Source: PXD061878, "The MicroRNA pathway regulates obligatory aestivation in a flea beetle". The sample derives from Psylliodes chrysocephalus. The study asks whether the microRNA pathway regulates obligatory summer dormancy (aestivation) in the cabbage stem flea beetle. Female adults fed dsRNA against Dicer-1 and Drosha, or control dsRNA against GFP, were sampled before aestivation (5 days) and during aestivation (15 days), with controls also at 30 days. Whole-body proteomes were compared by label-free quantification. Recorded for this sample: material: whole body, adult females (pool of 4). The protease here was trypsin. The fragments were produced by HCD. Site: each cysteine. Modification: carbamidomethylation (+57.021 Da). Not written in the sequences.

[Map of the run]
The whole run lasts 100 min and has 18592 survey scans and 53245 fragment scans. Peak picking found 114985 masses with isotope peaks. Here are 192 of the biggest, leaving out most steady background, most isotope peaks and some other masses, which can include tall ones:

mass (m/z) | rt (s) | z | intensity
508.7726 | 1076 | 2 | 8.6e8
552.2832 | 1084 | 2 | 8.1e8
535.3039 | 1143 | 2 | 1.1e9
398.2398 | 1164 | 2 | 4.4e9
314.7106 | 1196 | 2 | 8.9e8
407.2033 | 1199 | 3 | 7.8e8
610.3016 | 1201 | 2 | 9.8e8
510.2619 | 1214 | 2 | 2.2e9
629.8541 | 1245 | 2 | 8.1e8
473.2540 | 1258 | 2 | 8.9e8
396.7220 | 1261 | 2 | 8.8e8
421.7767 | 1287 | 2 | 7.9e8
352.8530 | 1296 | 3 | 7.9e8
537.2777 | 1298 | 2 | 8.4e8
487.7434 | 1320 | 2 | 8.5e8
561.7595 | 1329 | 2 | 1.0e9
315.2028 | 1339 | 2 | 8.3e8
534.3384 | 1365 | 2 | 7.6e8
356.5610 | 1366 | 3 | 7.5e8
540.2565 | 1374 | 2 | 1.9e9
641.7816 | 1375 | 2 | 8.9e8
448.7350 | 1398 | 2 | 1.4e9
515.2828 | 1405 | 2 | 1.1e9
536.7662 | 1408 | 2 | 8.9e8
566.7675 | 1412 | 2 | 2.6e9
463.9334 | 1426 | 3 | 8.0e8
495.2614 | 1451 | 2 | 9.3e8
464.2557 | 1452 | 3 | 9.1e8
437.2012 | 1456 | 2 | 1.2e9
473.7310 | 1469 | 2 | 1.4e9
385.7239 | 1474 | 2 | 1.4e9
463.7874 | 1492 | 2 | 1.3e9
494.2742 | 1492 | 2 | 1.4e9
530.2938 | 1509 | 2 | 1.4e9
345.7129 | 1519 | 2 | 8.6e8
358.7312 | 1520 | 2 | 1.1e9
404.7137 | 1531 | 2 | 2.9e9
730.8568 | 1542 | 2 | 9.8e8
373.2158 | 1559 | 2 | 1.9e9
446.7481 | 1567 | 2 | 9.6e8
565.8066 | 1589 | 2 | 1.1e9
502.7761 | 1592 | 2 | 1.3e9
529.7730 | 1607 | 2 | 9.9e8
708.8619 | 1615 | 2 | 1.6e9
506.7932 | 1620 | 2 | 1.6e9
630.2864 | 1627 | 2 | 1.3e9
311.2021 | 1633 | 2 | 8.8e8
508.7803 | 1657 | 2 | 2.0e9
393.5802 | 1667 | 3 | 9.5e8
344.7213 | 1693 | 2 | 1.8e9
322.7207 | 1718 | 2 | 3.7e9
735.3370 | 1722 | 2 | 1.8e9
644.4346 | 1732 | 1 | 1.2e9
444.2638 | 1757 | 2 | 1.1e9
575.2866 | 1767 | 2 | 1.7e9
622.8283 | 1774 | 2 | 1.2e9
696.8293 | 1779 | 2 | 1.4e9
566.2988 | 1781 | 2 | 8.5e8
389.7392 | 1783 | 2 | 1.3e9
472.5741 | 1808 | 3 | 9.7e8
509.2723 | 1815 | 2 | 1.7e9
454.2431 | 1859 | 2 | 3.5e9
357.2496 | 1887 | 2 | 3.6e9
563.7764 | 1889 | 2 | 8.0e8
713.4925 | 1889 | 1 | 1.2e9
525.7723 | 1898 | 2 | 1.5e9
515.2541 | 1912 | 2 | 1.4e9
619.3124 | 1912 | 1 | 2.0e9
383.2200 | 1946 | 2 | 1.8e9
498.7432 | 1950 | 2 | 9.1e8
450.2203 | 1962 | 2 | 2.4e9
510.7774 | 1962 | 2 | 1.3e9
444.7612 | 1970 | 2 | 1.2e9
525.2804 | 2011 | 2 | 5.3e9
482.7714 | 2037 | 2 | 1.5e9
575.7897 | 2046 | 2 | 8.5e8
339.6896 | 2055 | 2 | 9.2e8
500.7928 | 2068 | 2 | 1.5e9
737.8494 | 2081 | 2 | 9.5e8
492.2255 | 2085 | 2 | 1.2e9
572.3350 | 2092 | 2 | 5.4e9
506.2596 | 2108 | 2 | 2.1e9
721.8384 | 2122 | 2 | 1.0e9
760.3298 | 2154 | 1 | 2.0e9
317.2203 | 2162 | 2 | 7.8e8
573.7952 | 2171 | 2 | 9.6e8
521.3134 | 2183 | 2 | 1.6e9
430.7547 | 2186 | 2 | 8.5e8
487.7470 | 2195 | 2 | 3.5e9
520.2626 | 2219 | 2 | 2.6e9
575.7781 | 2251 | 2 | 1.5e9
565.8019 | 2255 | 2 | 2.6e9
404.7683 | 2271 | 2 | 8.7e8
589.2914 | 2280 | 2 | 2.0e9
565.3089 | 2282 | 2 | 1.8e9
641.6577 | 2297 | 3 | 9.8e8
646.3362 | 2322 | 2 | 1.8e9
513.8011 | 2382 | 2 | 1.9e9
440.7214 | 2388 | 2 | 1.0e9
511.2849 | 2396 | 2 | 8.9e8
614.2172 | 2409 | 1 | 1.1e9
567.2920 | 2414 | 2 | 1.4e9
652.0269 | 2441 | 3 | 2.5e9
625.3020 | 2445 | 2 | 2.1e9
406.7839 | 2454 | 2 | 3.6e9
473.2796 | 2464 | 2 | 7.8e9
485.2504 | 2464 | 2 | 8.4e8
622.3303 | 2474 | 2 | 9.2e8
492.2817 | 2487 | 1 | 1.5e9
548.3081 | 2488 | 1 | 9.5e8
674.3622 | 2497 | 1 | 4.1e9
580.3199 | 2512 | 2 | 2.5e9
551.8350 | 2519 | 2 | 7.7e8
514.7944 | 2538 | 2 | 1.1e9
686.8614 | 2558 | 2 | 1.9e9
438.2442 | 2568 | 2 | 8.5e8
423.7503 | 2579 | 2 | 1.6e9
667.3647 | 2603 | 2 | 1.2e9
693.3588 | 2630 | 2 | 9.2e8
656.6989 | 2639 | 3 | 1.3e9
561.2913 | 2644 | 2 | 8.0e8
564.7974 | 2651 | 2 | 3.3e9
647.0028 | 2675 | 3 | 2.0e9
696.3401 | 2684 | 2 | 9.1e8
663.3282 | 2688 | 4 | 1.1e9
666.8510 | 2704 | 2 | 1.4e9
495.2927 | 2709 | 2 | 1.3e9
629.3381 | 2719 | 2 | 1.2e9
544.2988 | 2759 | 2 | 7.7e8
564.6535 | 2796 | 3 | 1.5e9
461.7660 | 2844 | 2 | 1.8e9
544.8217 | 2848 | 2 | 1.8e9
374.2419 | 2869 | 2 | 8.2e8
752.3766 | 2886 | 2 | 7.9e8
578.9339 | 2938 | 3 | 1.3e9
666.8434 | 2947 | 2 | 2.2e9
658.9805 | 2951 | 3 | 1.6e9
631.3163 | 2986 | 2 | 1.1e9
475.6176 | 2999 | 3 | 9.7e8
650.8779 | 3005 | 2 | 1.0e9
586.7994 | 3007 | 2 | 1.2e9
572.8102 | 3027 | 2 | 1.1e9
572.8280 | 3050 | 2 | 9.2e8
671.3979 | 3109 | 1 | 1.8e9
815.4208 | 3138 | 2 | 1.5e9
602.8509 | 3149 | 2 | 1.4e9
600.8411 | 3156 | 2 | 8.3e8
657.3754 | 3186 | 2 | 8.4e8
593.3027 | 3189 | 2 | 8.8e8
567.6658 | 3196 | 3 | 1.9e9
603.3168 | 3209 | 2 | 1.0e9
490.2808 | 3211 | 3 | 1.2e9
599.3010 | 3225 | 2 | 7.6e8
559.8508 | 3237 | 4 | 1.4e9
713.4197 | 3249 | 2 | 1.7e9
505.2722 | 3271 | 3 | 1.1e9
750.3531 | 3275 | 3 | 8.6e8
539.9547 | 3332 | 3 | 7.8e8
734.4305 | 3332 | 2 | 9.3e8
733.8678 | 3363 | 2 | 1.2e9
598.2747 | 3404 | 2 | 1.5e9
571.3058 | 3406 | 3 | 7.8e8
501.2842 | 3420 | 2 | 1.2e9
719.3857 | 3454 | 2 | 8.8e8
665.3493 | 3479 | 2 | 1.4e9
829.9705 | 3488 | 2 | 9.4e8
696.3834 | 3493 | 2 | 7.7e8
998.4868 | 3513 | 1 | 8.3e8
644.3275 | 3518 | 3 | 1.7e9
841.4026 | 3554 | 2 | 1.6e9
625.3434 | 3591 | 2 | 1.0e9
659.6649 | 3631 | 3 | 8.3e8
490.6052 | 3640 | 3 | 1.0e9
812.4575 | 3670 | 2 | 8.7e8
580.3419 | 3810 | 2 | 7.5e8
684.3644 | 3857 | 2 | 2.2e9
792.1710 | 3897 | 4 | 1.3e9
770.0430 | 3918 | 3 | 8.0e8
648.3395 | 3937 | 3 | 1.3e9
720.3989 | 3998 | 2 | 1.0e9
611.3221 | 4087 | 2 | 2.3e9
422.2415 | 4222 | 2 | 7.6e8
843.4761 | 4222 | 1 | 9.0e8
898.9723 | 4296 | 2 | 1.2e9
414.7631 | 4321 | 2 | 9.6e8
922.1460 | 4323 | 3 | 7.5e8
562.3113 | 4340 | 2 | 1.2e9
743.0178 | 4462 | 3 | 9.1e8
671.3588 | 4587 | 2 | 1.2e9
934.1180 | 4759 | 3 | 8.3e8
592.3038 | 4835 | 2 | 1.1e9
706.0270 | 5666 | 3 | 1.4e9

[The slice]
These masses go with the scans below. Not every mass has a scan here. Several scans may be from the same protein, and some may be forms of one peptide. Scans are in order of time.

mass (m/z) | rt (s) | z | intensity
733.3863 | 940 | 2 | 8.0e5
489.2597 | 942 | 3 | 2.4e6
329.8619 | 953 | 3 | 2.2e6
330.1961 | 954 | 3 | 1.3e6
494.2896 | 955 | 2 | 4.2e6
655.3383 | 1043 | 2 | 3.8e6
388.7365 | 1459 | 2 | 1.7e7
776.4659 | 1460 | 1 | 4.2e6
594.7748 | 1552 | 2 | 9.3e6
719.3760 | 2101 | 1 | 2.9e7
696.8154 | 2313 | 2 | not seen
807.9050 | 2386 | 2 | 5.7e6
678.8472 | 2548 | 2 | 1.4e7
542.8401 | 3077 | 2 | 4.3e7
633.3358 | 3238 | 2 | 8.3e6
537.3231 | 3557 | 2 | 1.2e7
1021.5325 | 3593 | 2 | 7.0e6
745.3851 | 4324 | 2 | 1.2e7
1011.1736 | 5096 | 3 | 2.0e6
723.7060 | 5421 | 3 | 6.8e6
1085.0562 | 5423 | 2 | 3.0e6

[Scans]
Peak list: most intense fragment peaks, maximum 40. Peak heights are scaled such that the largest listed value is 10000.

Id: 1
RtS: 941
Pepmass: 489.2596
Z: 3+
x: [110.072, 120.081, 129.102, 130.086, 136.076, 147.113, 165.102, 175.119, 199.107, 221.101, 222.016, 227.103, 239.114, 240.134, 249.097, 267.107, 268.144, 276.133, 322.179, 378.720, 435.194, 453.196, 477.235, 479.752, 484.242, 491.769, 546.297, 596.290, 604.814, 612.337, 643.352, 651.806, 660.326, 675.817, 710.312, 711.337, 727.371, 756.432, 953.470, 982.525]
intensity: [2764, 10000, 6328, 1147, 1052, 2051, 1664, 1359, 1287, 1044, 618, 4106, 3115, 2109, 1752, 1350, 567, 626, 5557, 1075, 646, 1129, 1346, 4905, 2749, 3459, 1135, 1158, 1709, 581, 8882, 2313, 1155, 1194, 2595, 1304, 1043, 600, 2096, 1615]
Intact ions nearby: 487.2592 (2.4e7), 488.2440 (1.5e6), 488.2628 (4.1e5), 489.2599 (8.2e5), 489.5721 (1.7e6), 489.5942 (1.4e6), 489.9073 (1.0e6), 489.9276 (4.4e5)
Top candidate: KEPEPELPENKR
Reliability: confident, 99%
From: Stress-induced-phosphoprotein 1 (PSYICH_LOCUS12212, A0A9P0D9B6)
Peak annotations: y1+ +R at 175.119, y4+ +ENK at 546.297, y5+ +P at 643.352, y5++ at 322.179, y6+ +L at 756.432, y6++ at 378.720, y8+ +PE at 982.525, y8++ at 491.769, y10++ +PE at 604.814, b4+ at 484.242, y11-H2O++ at 660.326, b2-H2O+ at 240.134, internal EPEP at 453.196

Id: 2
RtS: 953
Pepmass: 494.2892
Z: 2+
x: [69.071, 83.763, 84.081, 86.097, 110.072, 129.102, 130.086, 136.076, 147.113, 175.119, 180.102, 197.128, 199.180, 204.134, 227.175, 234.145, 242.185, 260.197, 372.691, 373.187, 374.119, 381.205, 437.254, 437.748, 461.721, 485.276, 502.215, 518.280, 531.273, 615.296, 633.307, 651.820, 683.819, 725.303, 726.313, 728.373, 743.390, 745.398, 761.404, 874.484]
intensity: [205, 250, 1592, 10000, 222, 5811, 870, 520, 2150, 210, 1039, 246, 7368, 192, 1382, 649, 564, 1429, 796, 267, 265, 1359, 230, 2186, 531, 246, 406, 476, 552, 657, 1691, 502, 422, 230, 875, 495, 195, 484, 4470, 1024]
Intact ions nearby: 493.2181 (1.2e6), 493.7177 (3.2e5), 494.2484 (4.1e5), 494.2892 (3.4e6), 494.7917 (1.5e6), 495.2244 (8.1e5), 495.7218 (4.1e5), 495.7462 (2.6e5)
Top candidate: IIKDEELK
Reliability: confident, 99%
From: Stress-induced-phosphoprotein 1 (PSYICH_LOCUS12212, A0A9P0D9B6)
Peak annotations: y1+ +K at 147.113, y2+ +L at 260.197, y4+ +EE at 518.280, y5+ +D at 633.307, y6+ +K at 761.404, y6++ at 381.205, y7+ +I at 874.484, y7++ at 437.748, b2+ +II at 227.175, b6+ at 728.373, y1-H2O+ at 129.102, y1-NH3+ at 130.086, y2-H2O+ at 242.185, y5-H2O+ at 615.296, y6-H2O+ at 743.390, y6-NH3++ at 372.691, a2+ at 199.180, internal DEE at 374.119, internal KDEE at 502.215, imm. K-NH3 at 84.081, imm. L/I at 86.097

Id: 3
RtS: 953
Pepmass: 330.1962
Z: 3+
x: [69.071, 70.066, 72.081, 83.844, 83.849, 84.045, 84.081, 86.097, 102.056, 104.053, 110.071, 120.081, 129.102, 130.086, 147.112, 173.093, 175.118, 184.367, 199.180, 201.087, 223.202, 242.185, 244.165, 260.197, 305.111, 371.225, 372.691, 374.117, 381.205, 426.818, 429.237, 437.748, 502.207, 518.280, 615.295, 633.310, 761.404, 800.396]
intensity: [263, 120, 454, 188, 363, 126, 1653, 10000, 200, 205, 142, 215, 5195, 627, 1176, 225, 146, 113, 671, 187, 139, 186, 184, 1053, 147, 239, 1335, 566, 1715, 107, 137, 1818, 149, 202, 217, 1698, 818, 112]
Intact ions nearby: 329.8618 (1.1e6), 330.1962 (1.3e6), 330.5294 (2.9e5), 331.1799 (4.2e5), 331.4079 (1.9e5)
Top candidate: IIKDEELK picked at isotope +1
Reliability: confident, 99%
From: Stress-induced-phosphoprotein 1 (PSYICH_LOCUS12212, A0A9P0D9B6)
Peak annotations: y1+ +K at 147.112, y2+ +L at 260.197, y4+ +EE at 518.280, y5+ +D at 633.310, y6+ +K at 761.404, y6++ at 381.205, y7++ +I at 437.748, y1-H2O+ at 129.102, y1-NH3+ at 130.086, y2-H2O+ at 242.185, y3-H2O+ at 371.225, y5-H2O+ at 615.295, y6-NH3++ at 372.691, y7-NH3++ at 429.237, a2+ at 199.180, internal DEE at 374.117, imm. E-H2O at 84.045, imm. K-NH3 at 84.081, imm. L/I at 86.097, imm. E at 102.056

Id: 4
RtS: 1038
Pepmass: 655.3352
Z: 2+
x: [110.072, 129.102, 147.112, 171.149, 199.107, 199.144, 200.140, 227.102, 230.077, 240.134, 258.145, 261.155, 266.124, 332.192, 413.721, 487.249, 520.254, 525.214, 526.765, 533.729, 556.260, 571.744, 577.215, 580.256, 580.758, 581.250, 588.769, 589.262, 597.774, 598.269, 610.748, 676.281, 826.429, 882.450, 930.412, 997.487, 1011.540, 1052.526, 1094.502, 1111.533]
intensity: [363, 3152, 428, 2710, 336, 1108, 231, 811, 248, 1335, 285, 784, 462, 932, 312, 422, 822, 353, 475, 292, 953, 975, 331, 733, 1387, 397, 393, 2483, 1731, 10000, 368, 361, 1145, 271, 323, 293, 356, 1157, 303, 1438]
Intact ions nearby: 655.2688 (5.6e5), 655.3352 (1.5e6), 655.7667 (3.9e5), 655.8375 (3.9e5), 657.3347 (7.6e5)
Against scan 1, this peptide measures about 156.10 Da lighter. Shifted by that mass, divided by the ion's charge: that scan's y5+ to 487.249 (y4+ here), y8+ to 826.429 (y7+ here), y8++ to 413.721 (y7++ here), y10++ to 526.765 (y9++ here).
Top candidate: KEPEPELPENK
Reliability: probable, 85%
From: Stress-induced-phosphoprotein 1 (PSYICH_LOCUS12212, A0A9P0D9B6)
Peak annotations: y1+ +K at 147.112, y2+ +N at 261.155, y4+ +PE at 487.249, y7+ +PEL at 826.429, y7++ at 413.721, y9+ +PE at 1052.526, y9++ at 526.765, b2+ +KE at 258.145, y1-H2O+ at 129.102, b2-H2O+ at 240.134

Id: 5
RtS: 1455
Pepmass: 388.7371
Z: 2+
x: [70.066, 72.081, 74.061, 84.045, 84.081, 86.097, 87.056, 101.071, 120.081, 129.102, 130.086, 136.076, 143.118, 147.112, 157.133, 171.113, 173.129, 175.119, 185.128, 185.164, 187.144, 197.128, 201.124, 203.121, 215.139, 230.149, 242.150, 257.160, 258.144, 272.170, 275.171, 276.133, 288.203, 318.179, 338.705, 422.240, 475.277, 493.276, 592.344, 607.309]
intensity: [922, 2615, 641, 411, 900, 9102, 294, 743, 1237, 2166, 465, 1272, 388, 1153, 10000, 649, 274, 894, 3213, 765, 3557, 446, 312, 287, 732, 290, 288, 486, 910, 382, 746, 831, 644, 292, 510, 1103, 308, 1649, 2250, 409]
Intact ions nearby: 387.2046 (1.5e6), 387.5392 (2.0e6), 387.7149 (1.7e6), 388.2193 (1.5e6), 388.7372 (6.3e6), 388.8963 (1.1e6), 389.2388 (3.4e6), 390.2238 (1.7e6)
Top candidate: AIVAFQK
Reliability: confident, 99%
From: Stress-induced-phosphoprotein 1 (PSYICH_LOCUS12212, A0A9P0D9B6)
Peak annotations: y1+ +K at 147.112, y2+ +Q at 275.171, y3+ +F at 422.240, y4+ +A at 493.276, y5+ +V at 592.344, b2+ +AI at 185.128, y1-H2O+ at 129.102, y1-NH3+ at 130.086, y2-H2O+ at 257.160, y2-NH3+ at 258.144, a2+ at 157.133, internal VA-CO at 143.118, internal VA at 171.113, internal FQ at 276.133, internal VAF at 318.179, imm. V at 72.081, imm. Q-NH3 at 84.045, imm. K-NH3 at 84.081, imm. L/I at 86.097, imm. Q at 101.071, imm. F at 120.081

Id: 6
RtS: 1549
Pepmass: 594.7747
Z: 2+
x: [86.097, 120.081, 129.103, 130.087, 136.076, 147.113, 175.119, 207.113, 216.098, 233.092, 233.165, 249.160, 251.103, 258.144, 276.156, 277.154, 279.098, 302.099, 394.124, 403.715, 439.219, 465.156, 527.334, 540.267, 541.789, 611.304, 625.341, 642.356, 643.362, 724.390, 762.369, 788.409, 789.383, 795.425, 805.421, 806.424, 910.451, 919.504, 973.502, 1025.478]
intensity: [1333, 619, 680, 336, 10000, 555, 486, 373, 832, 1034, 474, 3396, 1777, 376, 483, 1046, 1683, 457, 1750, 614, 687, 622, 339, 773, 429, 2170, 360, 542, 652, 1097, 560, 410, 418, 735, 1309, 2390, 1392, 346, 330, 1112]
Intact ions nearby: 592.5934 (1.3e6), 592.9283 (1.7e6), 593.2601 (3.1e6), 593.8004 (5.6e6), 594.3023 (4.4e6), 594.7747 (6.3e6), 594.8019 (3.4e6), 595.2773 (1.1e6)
Top candidate: YDDAIATYEK
Reliability: confident, 99%
From: Stress-induced-phosphoprotein 1 (PSYICH_LOCUS12212, A0A9P0D9B6)
Peak annotations: y1+ +K at 147.113, y2+ +E at 276.156, y3+ +Y at 439.219, y4+ +T at 540.267, y5+ +A at 611.304, y6+ +I at 724.390, y7+ +A at 795.425, y8+ +D at 910.451, y9+ +D at 1025.478, b2+ +YD at 279.098, b3+ +D at 394.124, y1-H2O+ at 129.103, y1-NH3+ at 130.087, y2-H2O+ at 258.144, a2+ at 251.103, internal DDA at 302.099, imm. L/I at 86.097, imm. Y at 136.076

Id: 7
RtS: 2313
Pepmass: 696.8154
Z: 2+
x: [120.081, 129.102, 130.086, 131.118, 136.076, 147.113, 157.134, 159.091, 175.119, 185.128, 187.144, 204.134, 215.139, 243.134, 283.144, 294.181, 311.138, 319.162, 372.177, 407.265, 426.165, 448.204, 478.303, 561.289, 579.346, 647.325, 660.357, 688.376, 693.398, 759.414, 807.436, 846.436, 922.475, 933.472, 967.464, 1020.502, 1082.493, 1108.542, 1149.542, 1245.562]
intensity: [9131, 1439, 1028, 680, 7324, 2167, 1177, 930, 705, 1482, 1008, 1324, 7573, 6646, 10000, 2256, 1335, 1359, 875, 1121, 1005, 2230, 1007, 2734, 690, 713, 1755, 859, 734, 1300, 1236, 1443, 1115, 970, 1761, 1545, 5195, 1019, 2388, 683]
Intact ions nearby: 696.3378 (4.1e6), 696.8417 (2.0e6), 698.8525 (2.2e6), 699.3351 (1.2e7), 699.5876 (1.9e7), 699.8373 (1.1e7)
Top candidate: FYDCNNTALFK
Reliability: confident, 99%
From: Cytokine-like nuclear factor N-PAC (PSYICH_LOCUS3594, A0A9P0GAM1)
Peak annotations: y1+ +K at 147.113, y2+ +F at 294.181, y3+ +L at 407.265, y4+ +A at 478.303, y5+ +T at 579.346, y6+ +N at 693.398, y7+ +N at 807.436, y8+ +C at 967.464, y9+ +D at 1082.493, y10+ +Y at 1245.562, b2+ +FY at 311.138, b3+ +D at 426.165, y1-H2O+ at 129.102, y1-NH3+ at 130.086, a2+ at 283.144, internal AL-CO at 157.134, internal AL at 185.128, imm. F at 120.081, imm. Y at 136.076
Probably co-isolated: LEESSWVIEDGK (2+), giving y2+ at 204.134, b2+ at 243.134, y3+ at 319.162, b3+ at 372.177, y4+ at 448.204, y5+ at 561.289, y6+ at 660.357, y7+ at 846.436, y8+ at 933.472, y9+ at 1020.502, y10+ at 1149.542

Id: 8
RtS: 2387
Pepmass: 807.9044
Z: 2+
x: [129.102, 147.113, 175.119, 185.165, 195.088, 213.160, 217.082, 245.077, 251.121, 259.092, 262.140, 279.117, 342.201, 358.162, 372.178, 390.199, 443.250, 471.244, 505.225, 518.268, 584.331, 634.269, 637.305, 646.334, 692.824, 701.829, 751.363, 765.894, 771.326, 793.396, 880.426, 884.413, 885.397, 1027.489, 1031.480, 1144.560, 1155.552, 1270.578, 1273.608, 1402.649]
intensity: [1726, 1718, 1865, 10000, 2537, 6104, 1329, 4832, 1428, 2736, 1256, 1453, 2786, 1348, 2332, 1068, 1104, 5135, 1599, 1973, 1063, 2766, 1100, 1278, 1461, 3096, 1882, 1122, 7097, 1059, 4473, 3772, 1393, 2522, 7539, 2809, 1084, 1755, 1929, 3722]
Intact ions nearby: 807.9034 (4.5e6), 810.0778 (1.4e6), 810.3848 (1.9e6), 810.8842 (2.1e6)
Top candidate: LVEEIFIHEDQDK
Reliability: confident, 99%
From: peptidylprolyl isomerase (PSYICH_LOCUS13181, A0A9P0D1L7)
Peak annotations: y1+ +K at 147.113, y2+ +D at 262.140, y3+ +Q at 390.199, y4+ +D at 505.225, y5+ +E at 634.269, y6+ +H at 771.326, y7+ +I at 884.413, y8+ +F at 1031.480, y9+ +I at 1144.560, y10+ +E at 1273.608, y10++ at 637.305, y11+ +E at 1402.649, y11++ at 701.829, y12++ +V at 751.363, b2+ +LV at 213.160, b3+ +E at 342.201, b4+ +E at 471.244, b5+ +I at 584.331, y1-H2O+ at 129.102, y11-H2O++ at 692.824, a2+ at 185.165, a4+ at 443.250, internal EE at 259.092, internal VEE at 358.162, internal EEI at 372.178
Probably co-isolated: DEVDQFSFQSQQR (2+), giving y1+ at 175.119, b2+ at 245.077, y4+ at 518.268, y6+ at 793.396, y7+ at 880.426, y8+ at 1027.489, y9+ at 1155.552, y10+ at 1270.578

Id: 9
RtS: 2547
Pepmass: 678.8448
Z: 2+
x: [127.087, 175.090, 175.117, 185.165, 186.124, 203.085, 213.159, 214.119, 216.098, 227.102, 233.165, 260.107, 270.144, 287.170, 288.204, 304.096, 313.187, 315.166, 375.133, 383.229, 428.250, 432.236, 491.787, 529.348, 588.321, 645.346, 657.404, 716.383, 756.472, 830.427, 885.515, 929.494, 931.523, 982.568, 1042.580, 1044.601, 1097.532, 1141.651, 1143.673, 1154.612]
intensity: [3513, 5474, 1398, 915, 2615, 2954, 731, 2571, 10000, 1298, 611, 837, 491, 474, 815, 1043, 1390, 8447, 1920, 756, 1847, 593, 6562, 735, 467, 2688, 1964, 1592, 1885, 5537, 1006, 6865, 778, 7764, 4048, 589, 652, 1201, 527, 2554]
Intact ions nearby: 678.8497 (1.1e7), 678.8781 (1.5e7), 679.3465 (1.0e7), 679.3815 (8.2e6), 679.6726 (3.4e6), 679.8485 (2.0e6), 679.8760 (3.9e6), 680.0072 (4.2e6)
Top candidate: AMGDPEVQQILR
Reliability: probable, 90%
From: Stress-induced-phosphoprotein 1 (PSYICH_LOCUS12212, A0A9P0D9B6)
Peak annotations: y1+ +R at 175.117, y2+ +L at 288.204, y4+ +QI at 529.348, y5+ +Q at 657.404, y6+ +V at 756.472, y7+ +E at 885.515, y8+ +P at 982.568, y8++ at 491.787, y10+ +GD at 1154.612, b2+ +AM at 203.085, b3+ +G at 260.107, b4+ +D at 375.133, a2+ at 175.090, internal MGD at 304.096

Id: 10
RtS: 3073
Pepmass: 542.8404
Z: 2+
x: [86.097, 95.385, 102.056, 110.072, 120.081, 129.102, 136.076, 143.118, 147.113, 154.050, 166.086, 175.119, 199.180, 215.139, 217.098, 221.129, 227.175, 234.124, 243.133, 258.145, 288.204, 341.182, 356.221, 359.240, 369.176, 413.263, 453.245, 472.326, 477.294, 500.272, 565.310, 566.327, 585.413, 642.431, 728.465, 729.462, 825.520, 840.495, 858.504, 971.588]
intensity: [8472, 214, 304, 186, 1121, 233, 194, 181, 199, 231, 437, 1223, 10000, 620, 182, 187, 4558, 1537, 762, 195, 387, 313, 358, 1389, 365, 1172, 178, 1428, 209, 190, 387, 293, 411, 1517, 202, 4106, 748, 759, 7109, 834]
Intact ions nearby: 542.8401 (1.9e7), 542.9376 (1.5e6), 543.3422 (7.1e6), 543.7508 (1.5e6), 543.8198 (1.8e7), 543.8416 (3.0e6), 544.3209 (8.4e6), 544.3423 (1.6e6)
Top candidate: LLESGLIAIR
Reliability: confident, 99%
From: Stress-induced-phosphoprotein 1 (PSYICH_LOCUS12212, A0A9P0D9B6)
Peak annotations: y1+ +R at 175.119, y2+ +I at 288.204, y3+ +A at 359.240, y4+ +I at 472.326, y5+ +L at 585.413, y6+ +G at 642.431, y7+ +S at 729.462, y8+ +E at 858.504, y9+ +L at 971.588, b2+ +LL at 227.175, b3+ +E at 356.221, b5+ +SG at 500.272, y8-H2O+ at 840.495, y9-H2O++ at 477.294, a2+ at 199.180, internal LE-CO at 215.139, internal LE at 243.133, internal SGL at 258.145, imm. L/I at 86.097, imm. E at 102.056

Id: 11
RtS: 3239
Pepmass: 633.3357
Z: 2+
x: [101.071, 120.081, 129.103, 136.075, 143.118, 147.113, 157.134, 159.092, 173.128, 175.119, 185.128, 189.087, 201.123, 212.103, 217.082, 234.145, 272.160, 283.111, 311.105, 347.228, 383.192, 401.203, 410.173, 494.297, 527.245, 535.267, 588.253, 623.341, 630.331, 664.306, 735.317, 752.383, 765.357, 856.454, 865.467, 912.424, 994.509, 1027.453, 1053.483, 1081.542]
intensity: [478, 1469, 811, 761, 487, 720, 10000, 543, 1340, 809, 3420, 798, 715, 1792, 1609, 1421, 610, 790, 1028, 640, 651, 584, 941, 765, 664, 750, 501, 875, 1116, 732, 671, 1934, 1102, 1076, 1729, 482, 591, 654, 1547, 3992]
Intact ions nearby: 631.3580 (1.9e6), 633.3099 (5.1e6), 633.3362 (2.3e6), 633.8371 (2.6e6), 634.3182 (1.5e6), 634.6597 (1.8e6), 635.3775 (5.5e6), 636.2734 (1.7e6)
Top candidate: AISEIEEFISK
Reliability: confident, 99%
From: Cytokine-like nuclear factor N-PAC (PSYICH_LOCUS3594, A0A9P0GAM1)
Peak annotations: y1+ +K at 147.113, y2+ +S at 234.145, y3+ +I at 347.228, y4+ +F at 494.297, y5+ +E at 623.341, y6+ +E at 752.383, y7+ +I at 865.467, y8+ +E at 994.509, y9+ +S at 1081.542, b2+ +AI at 185.128, b3+ +S at 272.160, b4+ +E at 401.203, y1-H2O+ at 129.103, b4-H2O+ at 383.192, a2+ at 157.134, internal IS-CO at 173.128, internal SE-CO at 189.087, internal IS at 201.123, internal SE at 217.082, imm. F at 120.081
Probably co-isolated: KCDLLLQDFTECSLR (3+), giving y1+ at 175.119, y4+ at 535.267, b5+ at 630.331, y5+ at 664.306, y6+ at 765.357, y7+ at 912.424, y8+ at 1027.453

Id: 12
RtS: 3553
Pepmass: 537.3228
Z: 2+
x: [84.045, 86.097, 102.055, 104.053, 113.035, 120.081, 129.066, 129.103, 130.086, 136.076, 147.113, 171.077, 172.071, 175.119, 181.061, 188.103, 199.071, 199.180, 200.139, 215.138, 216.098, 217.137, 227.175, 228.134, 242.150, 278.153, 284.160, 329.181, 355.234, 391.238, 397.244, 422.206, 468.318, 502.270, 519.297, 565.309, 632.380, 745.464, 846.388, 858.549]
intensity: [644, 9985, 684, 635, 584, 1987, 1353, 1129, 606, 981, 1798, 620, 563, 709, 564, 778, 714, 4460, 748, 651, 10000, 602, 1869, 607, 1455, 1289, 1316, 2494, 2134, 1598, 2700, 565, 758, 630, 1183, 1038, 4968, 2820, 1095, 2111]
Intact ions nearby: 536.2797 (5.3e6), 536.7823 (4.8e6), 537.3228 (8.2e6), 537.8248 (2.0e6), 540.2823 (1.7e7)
Top candidate: TNLILQLMK
Reliability: confident, 99%
From: Cytokine-like nuclear factor N-PAC (PSYICH_LOCUS3594, A0A9P0GAM1)
Peak annotations: y1+ +K at 147.113, y2+ +M at 278.153, y3+ +L at 391.238, y4+ +Q at 519.297, y5+ +L at 632.380, y6+ +I at 745.464, y7+ +L at 858.549, b2+ +TN at 216.098, b3+ +L at 329.181, y1-H2O+ at 129.103, y1-NH3+ at 130.086, y4-NH3+ at 502.270, b2-NH3+ at 199.071, a2+ at 188.103, internal LI-CO at 199.180, internal NL-CO at 200.139, internal LI at 227.175, internal NL at 228.134, internal LQ at 242.150, internal ILQ at 355.234, internal LILQ at 468.318, imm. Q-NH3 at 84.045, imm. L/I at 86.097, imm. M at 104.053

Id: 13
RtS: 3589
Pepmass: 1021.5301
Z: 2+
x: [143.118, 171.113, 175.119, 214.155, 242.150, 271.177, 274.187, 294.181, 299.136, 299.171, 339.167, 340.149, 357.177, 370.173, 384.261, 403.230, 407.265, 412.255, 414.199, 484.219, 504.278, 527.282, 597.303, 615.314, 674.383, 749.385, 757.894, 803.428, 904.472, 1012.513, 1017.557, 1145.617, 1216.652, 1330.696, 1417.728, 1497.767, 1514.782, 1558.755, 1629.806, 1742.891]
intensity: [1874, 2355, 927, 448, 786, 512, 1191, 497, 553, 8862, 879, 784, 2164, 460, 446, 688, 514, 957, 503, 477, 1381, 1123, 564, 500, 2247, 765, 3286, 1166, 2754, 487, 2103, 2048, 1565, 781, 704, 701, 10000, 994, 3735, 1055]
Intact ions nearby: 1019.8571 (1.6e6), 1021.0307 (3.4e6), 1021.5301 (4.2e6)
Top candidate: GLQIDPSNAQLTEGLTEVR picked at isotope +1
Reliability: confident, 99%
From: Stress-induced-phosphoprotein 1 (PSYICH_LOCUS12212, A0A9P0D9B6)
Peak annotations: y1+ +R at 175.119, y2+ +V at 274.187, y3+ +E at 403.230, y4+ +T at 504.278, y6+ +GL at 674.383, y7+ +E at 803.428, y8+ +T at 904.472, y9+ +L at 1017.557, y10+ +Q at 1145.617, y11+ +A at 1216.652, y12+ +N at 1330.696, y13+ +S at 1417.728, y14+ +P at 1514.782, y14++ at 757.894, y15+ +D at 1629.806, y16+ +I at 1742.891, b2+ +GL at 171.113, b3+ +Q at 299.171, b4+ +I at 412.255, b5+ +D at 527.282, y14-NH3+ at 1497.767, y14-NH3++ at 749.385, a2+ at 143.118, a3+ at 271.177, a4+ at 384.261, p-NH3++ at 1012.513, internal LQ-CO at 214.155, internal LQ at 242.150, internal PSN at 299.136, internal QID at 357.177, internal PSNA at 370.173

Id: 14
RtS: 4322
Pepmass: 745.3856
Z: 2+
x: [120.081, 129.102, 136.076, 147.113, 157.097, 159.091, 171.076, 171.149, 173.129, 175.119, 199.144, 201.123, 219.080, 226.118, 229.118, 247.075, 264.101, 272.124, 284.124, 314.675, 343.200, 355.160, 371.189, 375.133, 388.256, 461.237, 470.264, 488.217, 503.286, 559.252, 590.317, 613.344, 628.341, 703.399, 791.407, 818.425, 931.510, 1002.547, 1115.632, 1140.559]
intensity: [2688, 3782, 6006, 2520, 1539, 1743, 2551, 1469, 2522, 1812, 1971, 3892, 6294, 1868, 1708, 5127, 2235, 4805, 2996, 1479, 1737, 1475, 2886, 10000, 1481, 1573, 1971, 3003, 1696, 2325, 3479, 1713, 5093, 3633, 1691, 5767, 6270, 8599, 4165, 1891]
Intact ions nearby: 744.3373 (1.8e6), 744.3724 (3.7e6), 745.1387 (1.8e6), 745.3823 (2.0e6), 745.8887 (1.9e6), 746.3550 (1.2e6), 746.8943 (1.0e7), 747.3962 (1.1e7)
Top candidate: DMQLALDLSDQLK
Reliability: confident, 99%
From: Cytokine-like nuclear factor N-PAC (PSYICH_LOCUS3594, A0A9P0GAM1)
Peak annotations: y1+ +K at 147.113, y3+ +QL at 388.256, y4+ +D at 503.286, y5+ +S at 590.317, y6+ +L at 703.399, y7+ +D at 818.425, y8+ +L at 931.510, y9+ +A at 1002.547, y10+ +L at 1115.632, b2+ +DM at 247.075, b3+ +Q at 375.133, b4+ +L at 488.217, b5+ +A at 559.252, y1-H2O+ at 129.102, y6-H2O++ at 343.200, y11-H2O++ at 613.344, a2+ at 219.080, internal LS-CO at 173.129, internal LS at 201.123, internal LD at 229.118

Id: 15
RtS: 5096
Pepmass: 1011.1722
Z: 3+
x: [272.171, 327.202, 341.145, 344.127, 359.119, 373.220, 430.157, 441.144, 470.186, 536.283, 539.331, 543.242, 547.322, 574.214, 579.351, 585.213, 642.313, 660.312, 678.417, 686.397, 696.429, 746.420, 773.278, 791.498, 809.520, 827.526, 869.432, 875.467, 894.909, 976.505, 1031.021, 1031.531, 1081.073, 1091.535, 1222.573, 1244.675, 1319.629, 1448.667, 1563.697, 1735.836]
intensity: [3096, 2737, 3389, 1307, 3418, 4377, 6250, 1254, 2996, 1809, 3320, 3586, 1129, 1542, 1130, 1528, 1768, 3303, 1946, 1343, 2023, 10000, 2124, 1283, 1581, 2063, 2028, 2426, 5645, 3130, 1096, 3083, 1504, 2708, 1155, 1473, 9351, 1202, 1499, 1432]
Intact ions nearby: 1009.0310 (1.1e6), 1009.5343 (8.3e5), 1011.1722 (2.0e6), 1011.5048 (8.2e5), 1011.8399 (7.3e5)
Top candidate: VLTTLSVLIGMDPGADEPMDTEPIYTPR
Reliability: probable, 90%
From: Stress-induced-phosphoprotein 1 (PSYICH_LOCUS12212, A0A9P0D9B6)
Peak annotations: y2+ +PR at 272.171, y3+ +T at 373.220, y4+ +Y at 536.283, y6+ +PI at 746.420, y7+ +E at 875.467, y8+ +T at 976.505, y9+ +D at 1091.535, y10+ +M at 1222.573, y11+ +P at 1319.629, y11++ at 660.312, y12+ +E at 1448.667, y13+ +D at 1563.697, y16++ +PGA at 894.909, b8+ at 827.526, b7-H2O+ at 696.429, b8-H2O+ at 809.520, internal DPGA at 341.145, internal MDP at 344.127, internal PGADE at 470.186, internal PMDTE at 574.214

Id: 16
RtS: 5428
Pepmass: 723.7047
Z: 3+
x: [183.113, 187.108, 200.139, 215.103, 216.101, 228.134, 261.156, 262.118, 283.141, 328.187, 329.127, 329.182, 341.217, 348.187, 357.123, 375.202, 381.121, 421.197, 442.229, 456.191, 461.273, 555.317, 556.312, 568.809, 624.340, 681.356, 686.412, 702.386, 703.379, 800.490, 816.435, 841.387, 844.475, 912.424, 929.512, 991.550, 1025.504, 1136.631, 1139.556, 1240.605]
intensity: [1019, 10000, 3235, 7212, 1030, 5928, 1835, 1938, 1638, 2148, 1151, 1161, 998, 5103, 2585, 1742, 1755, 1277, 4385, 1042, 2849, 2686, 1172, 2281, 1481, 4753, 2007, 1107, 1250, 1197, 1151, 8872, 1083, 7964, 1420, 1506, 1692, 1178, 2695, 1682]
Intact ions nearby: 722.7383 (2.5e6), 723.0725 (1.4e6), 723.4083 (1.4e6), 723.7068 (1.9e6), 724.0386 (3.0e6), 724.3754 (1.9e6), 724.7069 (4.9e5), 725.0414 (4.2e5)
Top candidate: DVLNIFNLTNLACGYLSNK
Reliability: confident, 99%
From: Cytokine-like nuclear factor N-PAC (PSYICH_LOCUS3594, A0A9P0GAM1)
Peak annotations: y2+ +NK at 261.156, y3+ +S at 348.187, y4+ +L at 461.273, y5+ +Y at 624.340, y6+ +G at 681.356, y7+ +C at 841.387, y7++ at 421.197, y8+ +A at 912.424, y9+ +L at 1025.504, y10+ +N at 1139.556, y11+ +T at 1240.605, b2+ +DV at 215.103, b3+ +L at 328.187, b4+ +N at 442.229, b5+ +I at 555.317, b6+ +F at 702.386, b7+ +N at 816.435, b8+ +L at 929.512, a2+ at 187.108, internal LN-CO at 200.139, internal LN at 228.134, internal FN at 262.118, internal NLT at 329.182, internal LNI at 341.217, internal NIF at 375.202, internal CGY at 381.121

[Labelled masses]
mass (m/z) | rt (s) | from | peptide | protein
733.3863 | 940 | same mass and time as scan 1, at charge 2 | KEPEPELPENKR | Stress-induced-phosphoprotein 1 (A0A9P0D9B6)
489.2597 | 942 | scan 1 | KEPEPELPENKR | Stress-induced-phosphoprotein 1 (A0A9P0D9B6)
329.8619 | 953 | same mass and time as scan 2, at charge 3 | IIKDEELK | Stress-induced-phosphoprotein 1 (A0A9P0D9B6)
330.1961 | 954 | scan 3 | IIKDEELK picked at isotope +1 | Stress-induced-phosphoprotein 1 (A0A9P0D9B6)
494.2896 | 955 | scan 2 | IIKDEELK | Stress-induced-phosphoprotein 1 (A0A9P0D9B6)
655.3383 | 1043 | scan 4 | KEPEPELPENK | Stress-induced-phosphoprotein 1 (A0A9P0D9B6)
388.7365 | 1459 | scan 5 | AIVAFQK | Stress-induced-phosphoprotein 1 (A0A9P0D9B6)
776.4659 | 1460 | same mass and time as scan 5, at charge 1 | AIVAFQK | Stress-induced-phosphoprotein 1 (A0A9P0D9B6)
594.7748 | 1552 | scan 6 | YDDAIATYEK | Stress-induced-phosphoprotein 1 (A0A9P0D9B6)
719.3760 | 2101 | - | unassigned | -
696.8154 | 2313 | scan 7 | FYDCNNTALFK | Cytokine-like nuclear factor N-PAC (A0A9P0GAM1)
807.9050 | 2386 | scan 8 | LVEEIFIHEDQDK | peptidylprolyl isomerase (A0A9P0D1L7)
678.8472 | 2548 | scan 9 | AMGDPEVQQILR | Stress-induced-phosphoprotein 1 (A0A9P0D9B6)
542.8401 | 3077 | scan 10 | LLESGLIAIR | Stress-induced-phosphoprotein 1 (A0A9P0D9B6)
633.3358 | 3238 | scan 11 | AISEIEEFISK | Cytokine-like nuclear factor N-PAC (A0A9P0GAM1)
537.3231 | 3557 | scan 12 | TNLILQLMK | Cytokine-like nuclear factor N-PAC (A0A9P0GAM1)
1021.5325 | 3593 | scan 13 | GLQIDPSNAQLTEGLTEVR picked at isotope +1 | Stress-induced-phosphoprotein 1 (A0A9P0D9B6)
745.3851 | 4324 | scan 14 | DMQLALDLSDQLK | Cytokine-like nuclear factor N-PAC (A0A9P0GAM1)
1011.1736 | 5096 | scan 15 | VLTTLSVLIGMDPGADEPMDTEPIYTPR | Stress-induced-phosphoprotein 1 (A0A9P0D9B6)
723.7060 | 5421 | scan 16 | DVLNIFNLTNLACGYLSNK | Cytokine-like nuclear factor N-PAC (A0A9P0GAM1)
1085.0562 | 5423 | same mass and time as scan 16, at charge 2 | DVLNIFNLTNLACGYLSNK | Cytokine-like nuclear factor N-PAC (A0A9P0GAM1)

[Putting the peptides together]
- Scans 1, 2, 3, 4, 5, 6, 9, 10, 13 and 15: 9 peptides of Stress-induced-phosphoprotein 1 (PSYICH_LOCUS12212, A0A9P0D9B6). These scans cover residues 88-116, 177-204, 216-227, 349-356, 451-457, 494-505 and 539-548 of its 548 residues.
- Scans 7, 11, 12, 14 and 16: 5 peptides of Cytokine-like nuclear factor N-PAC (PSYICH_LOCUS3594, A0A9P0GAM1). These scans cover residues 70-80, 82-92, 409-417, 440-458 and 480-492 of its 527 residues.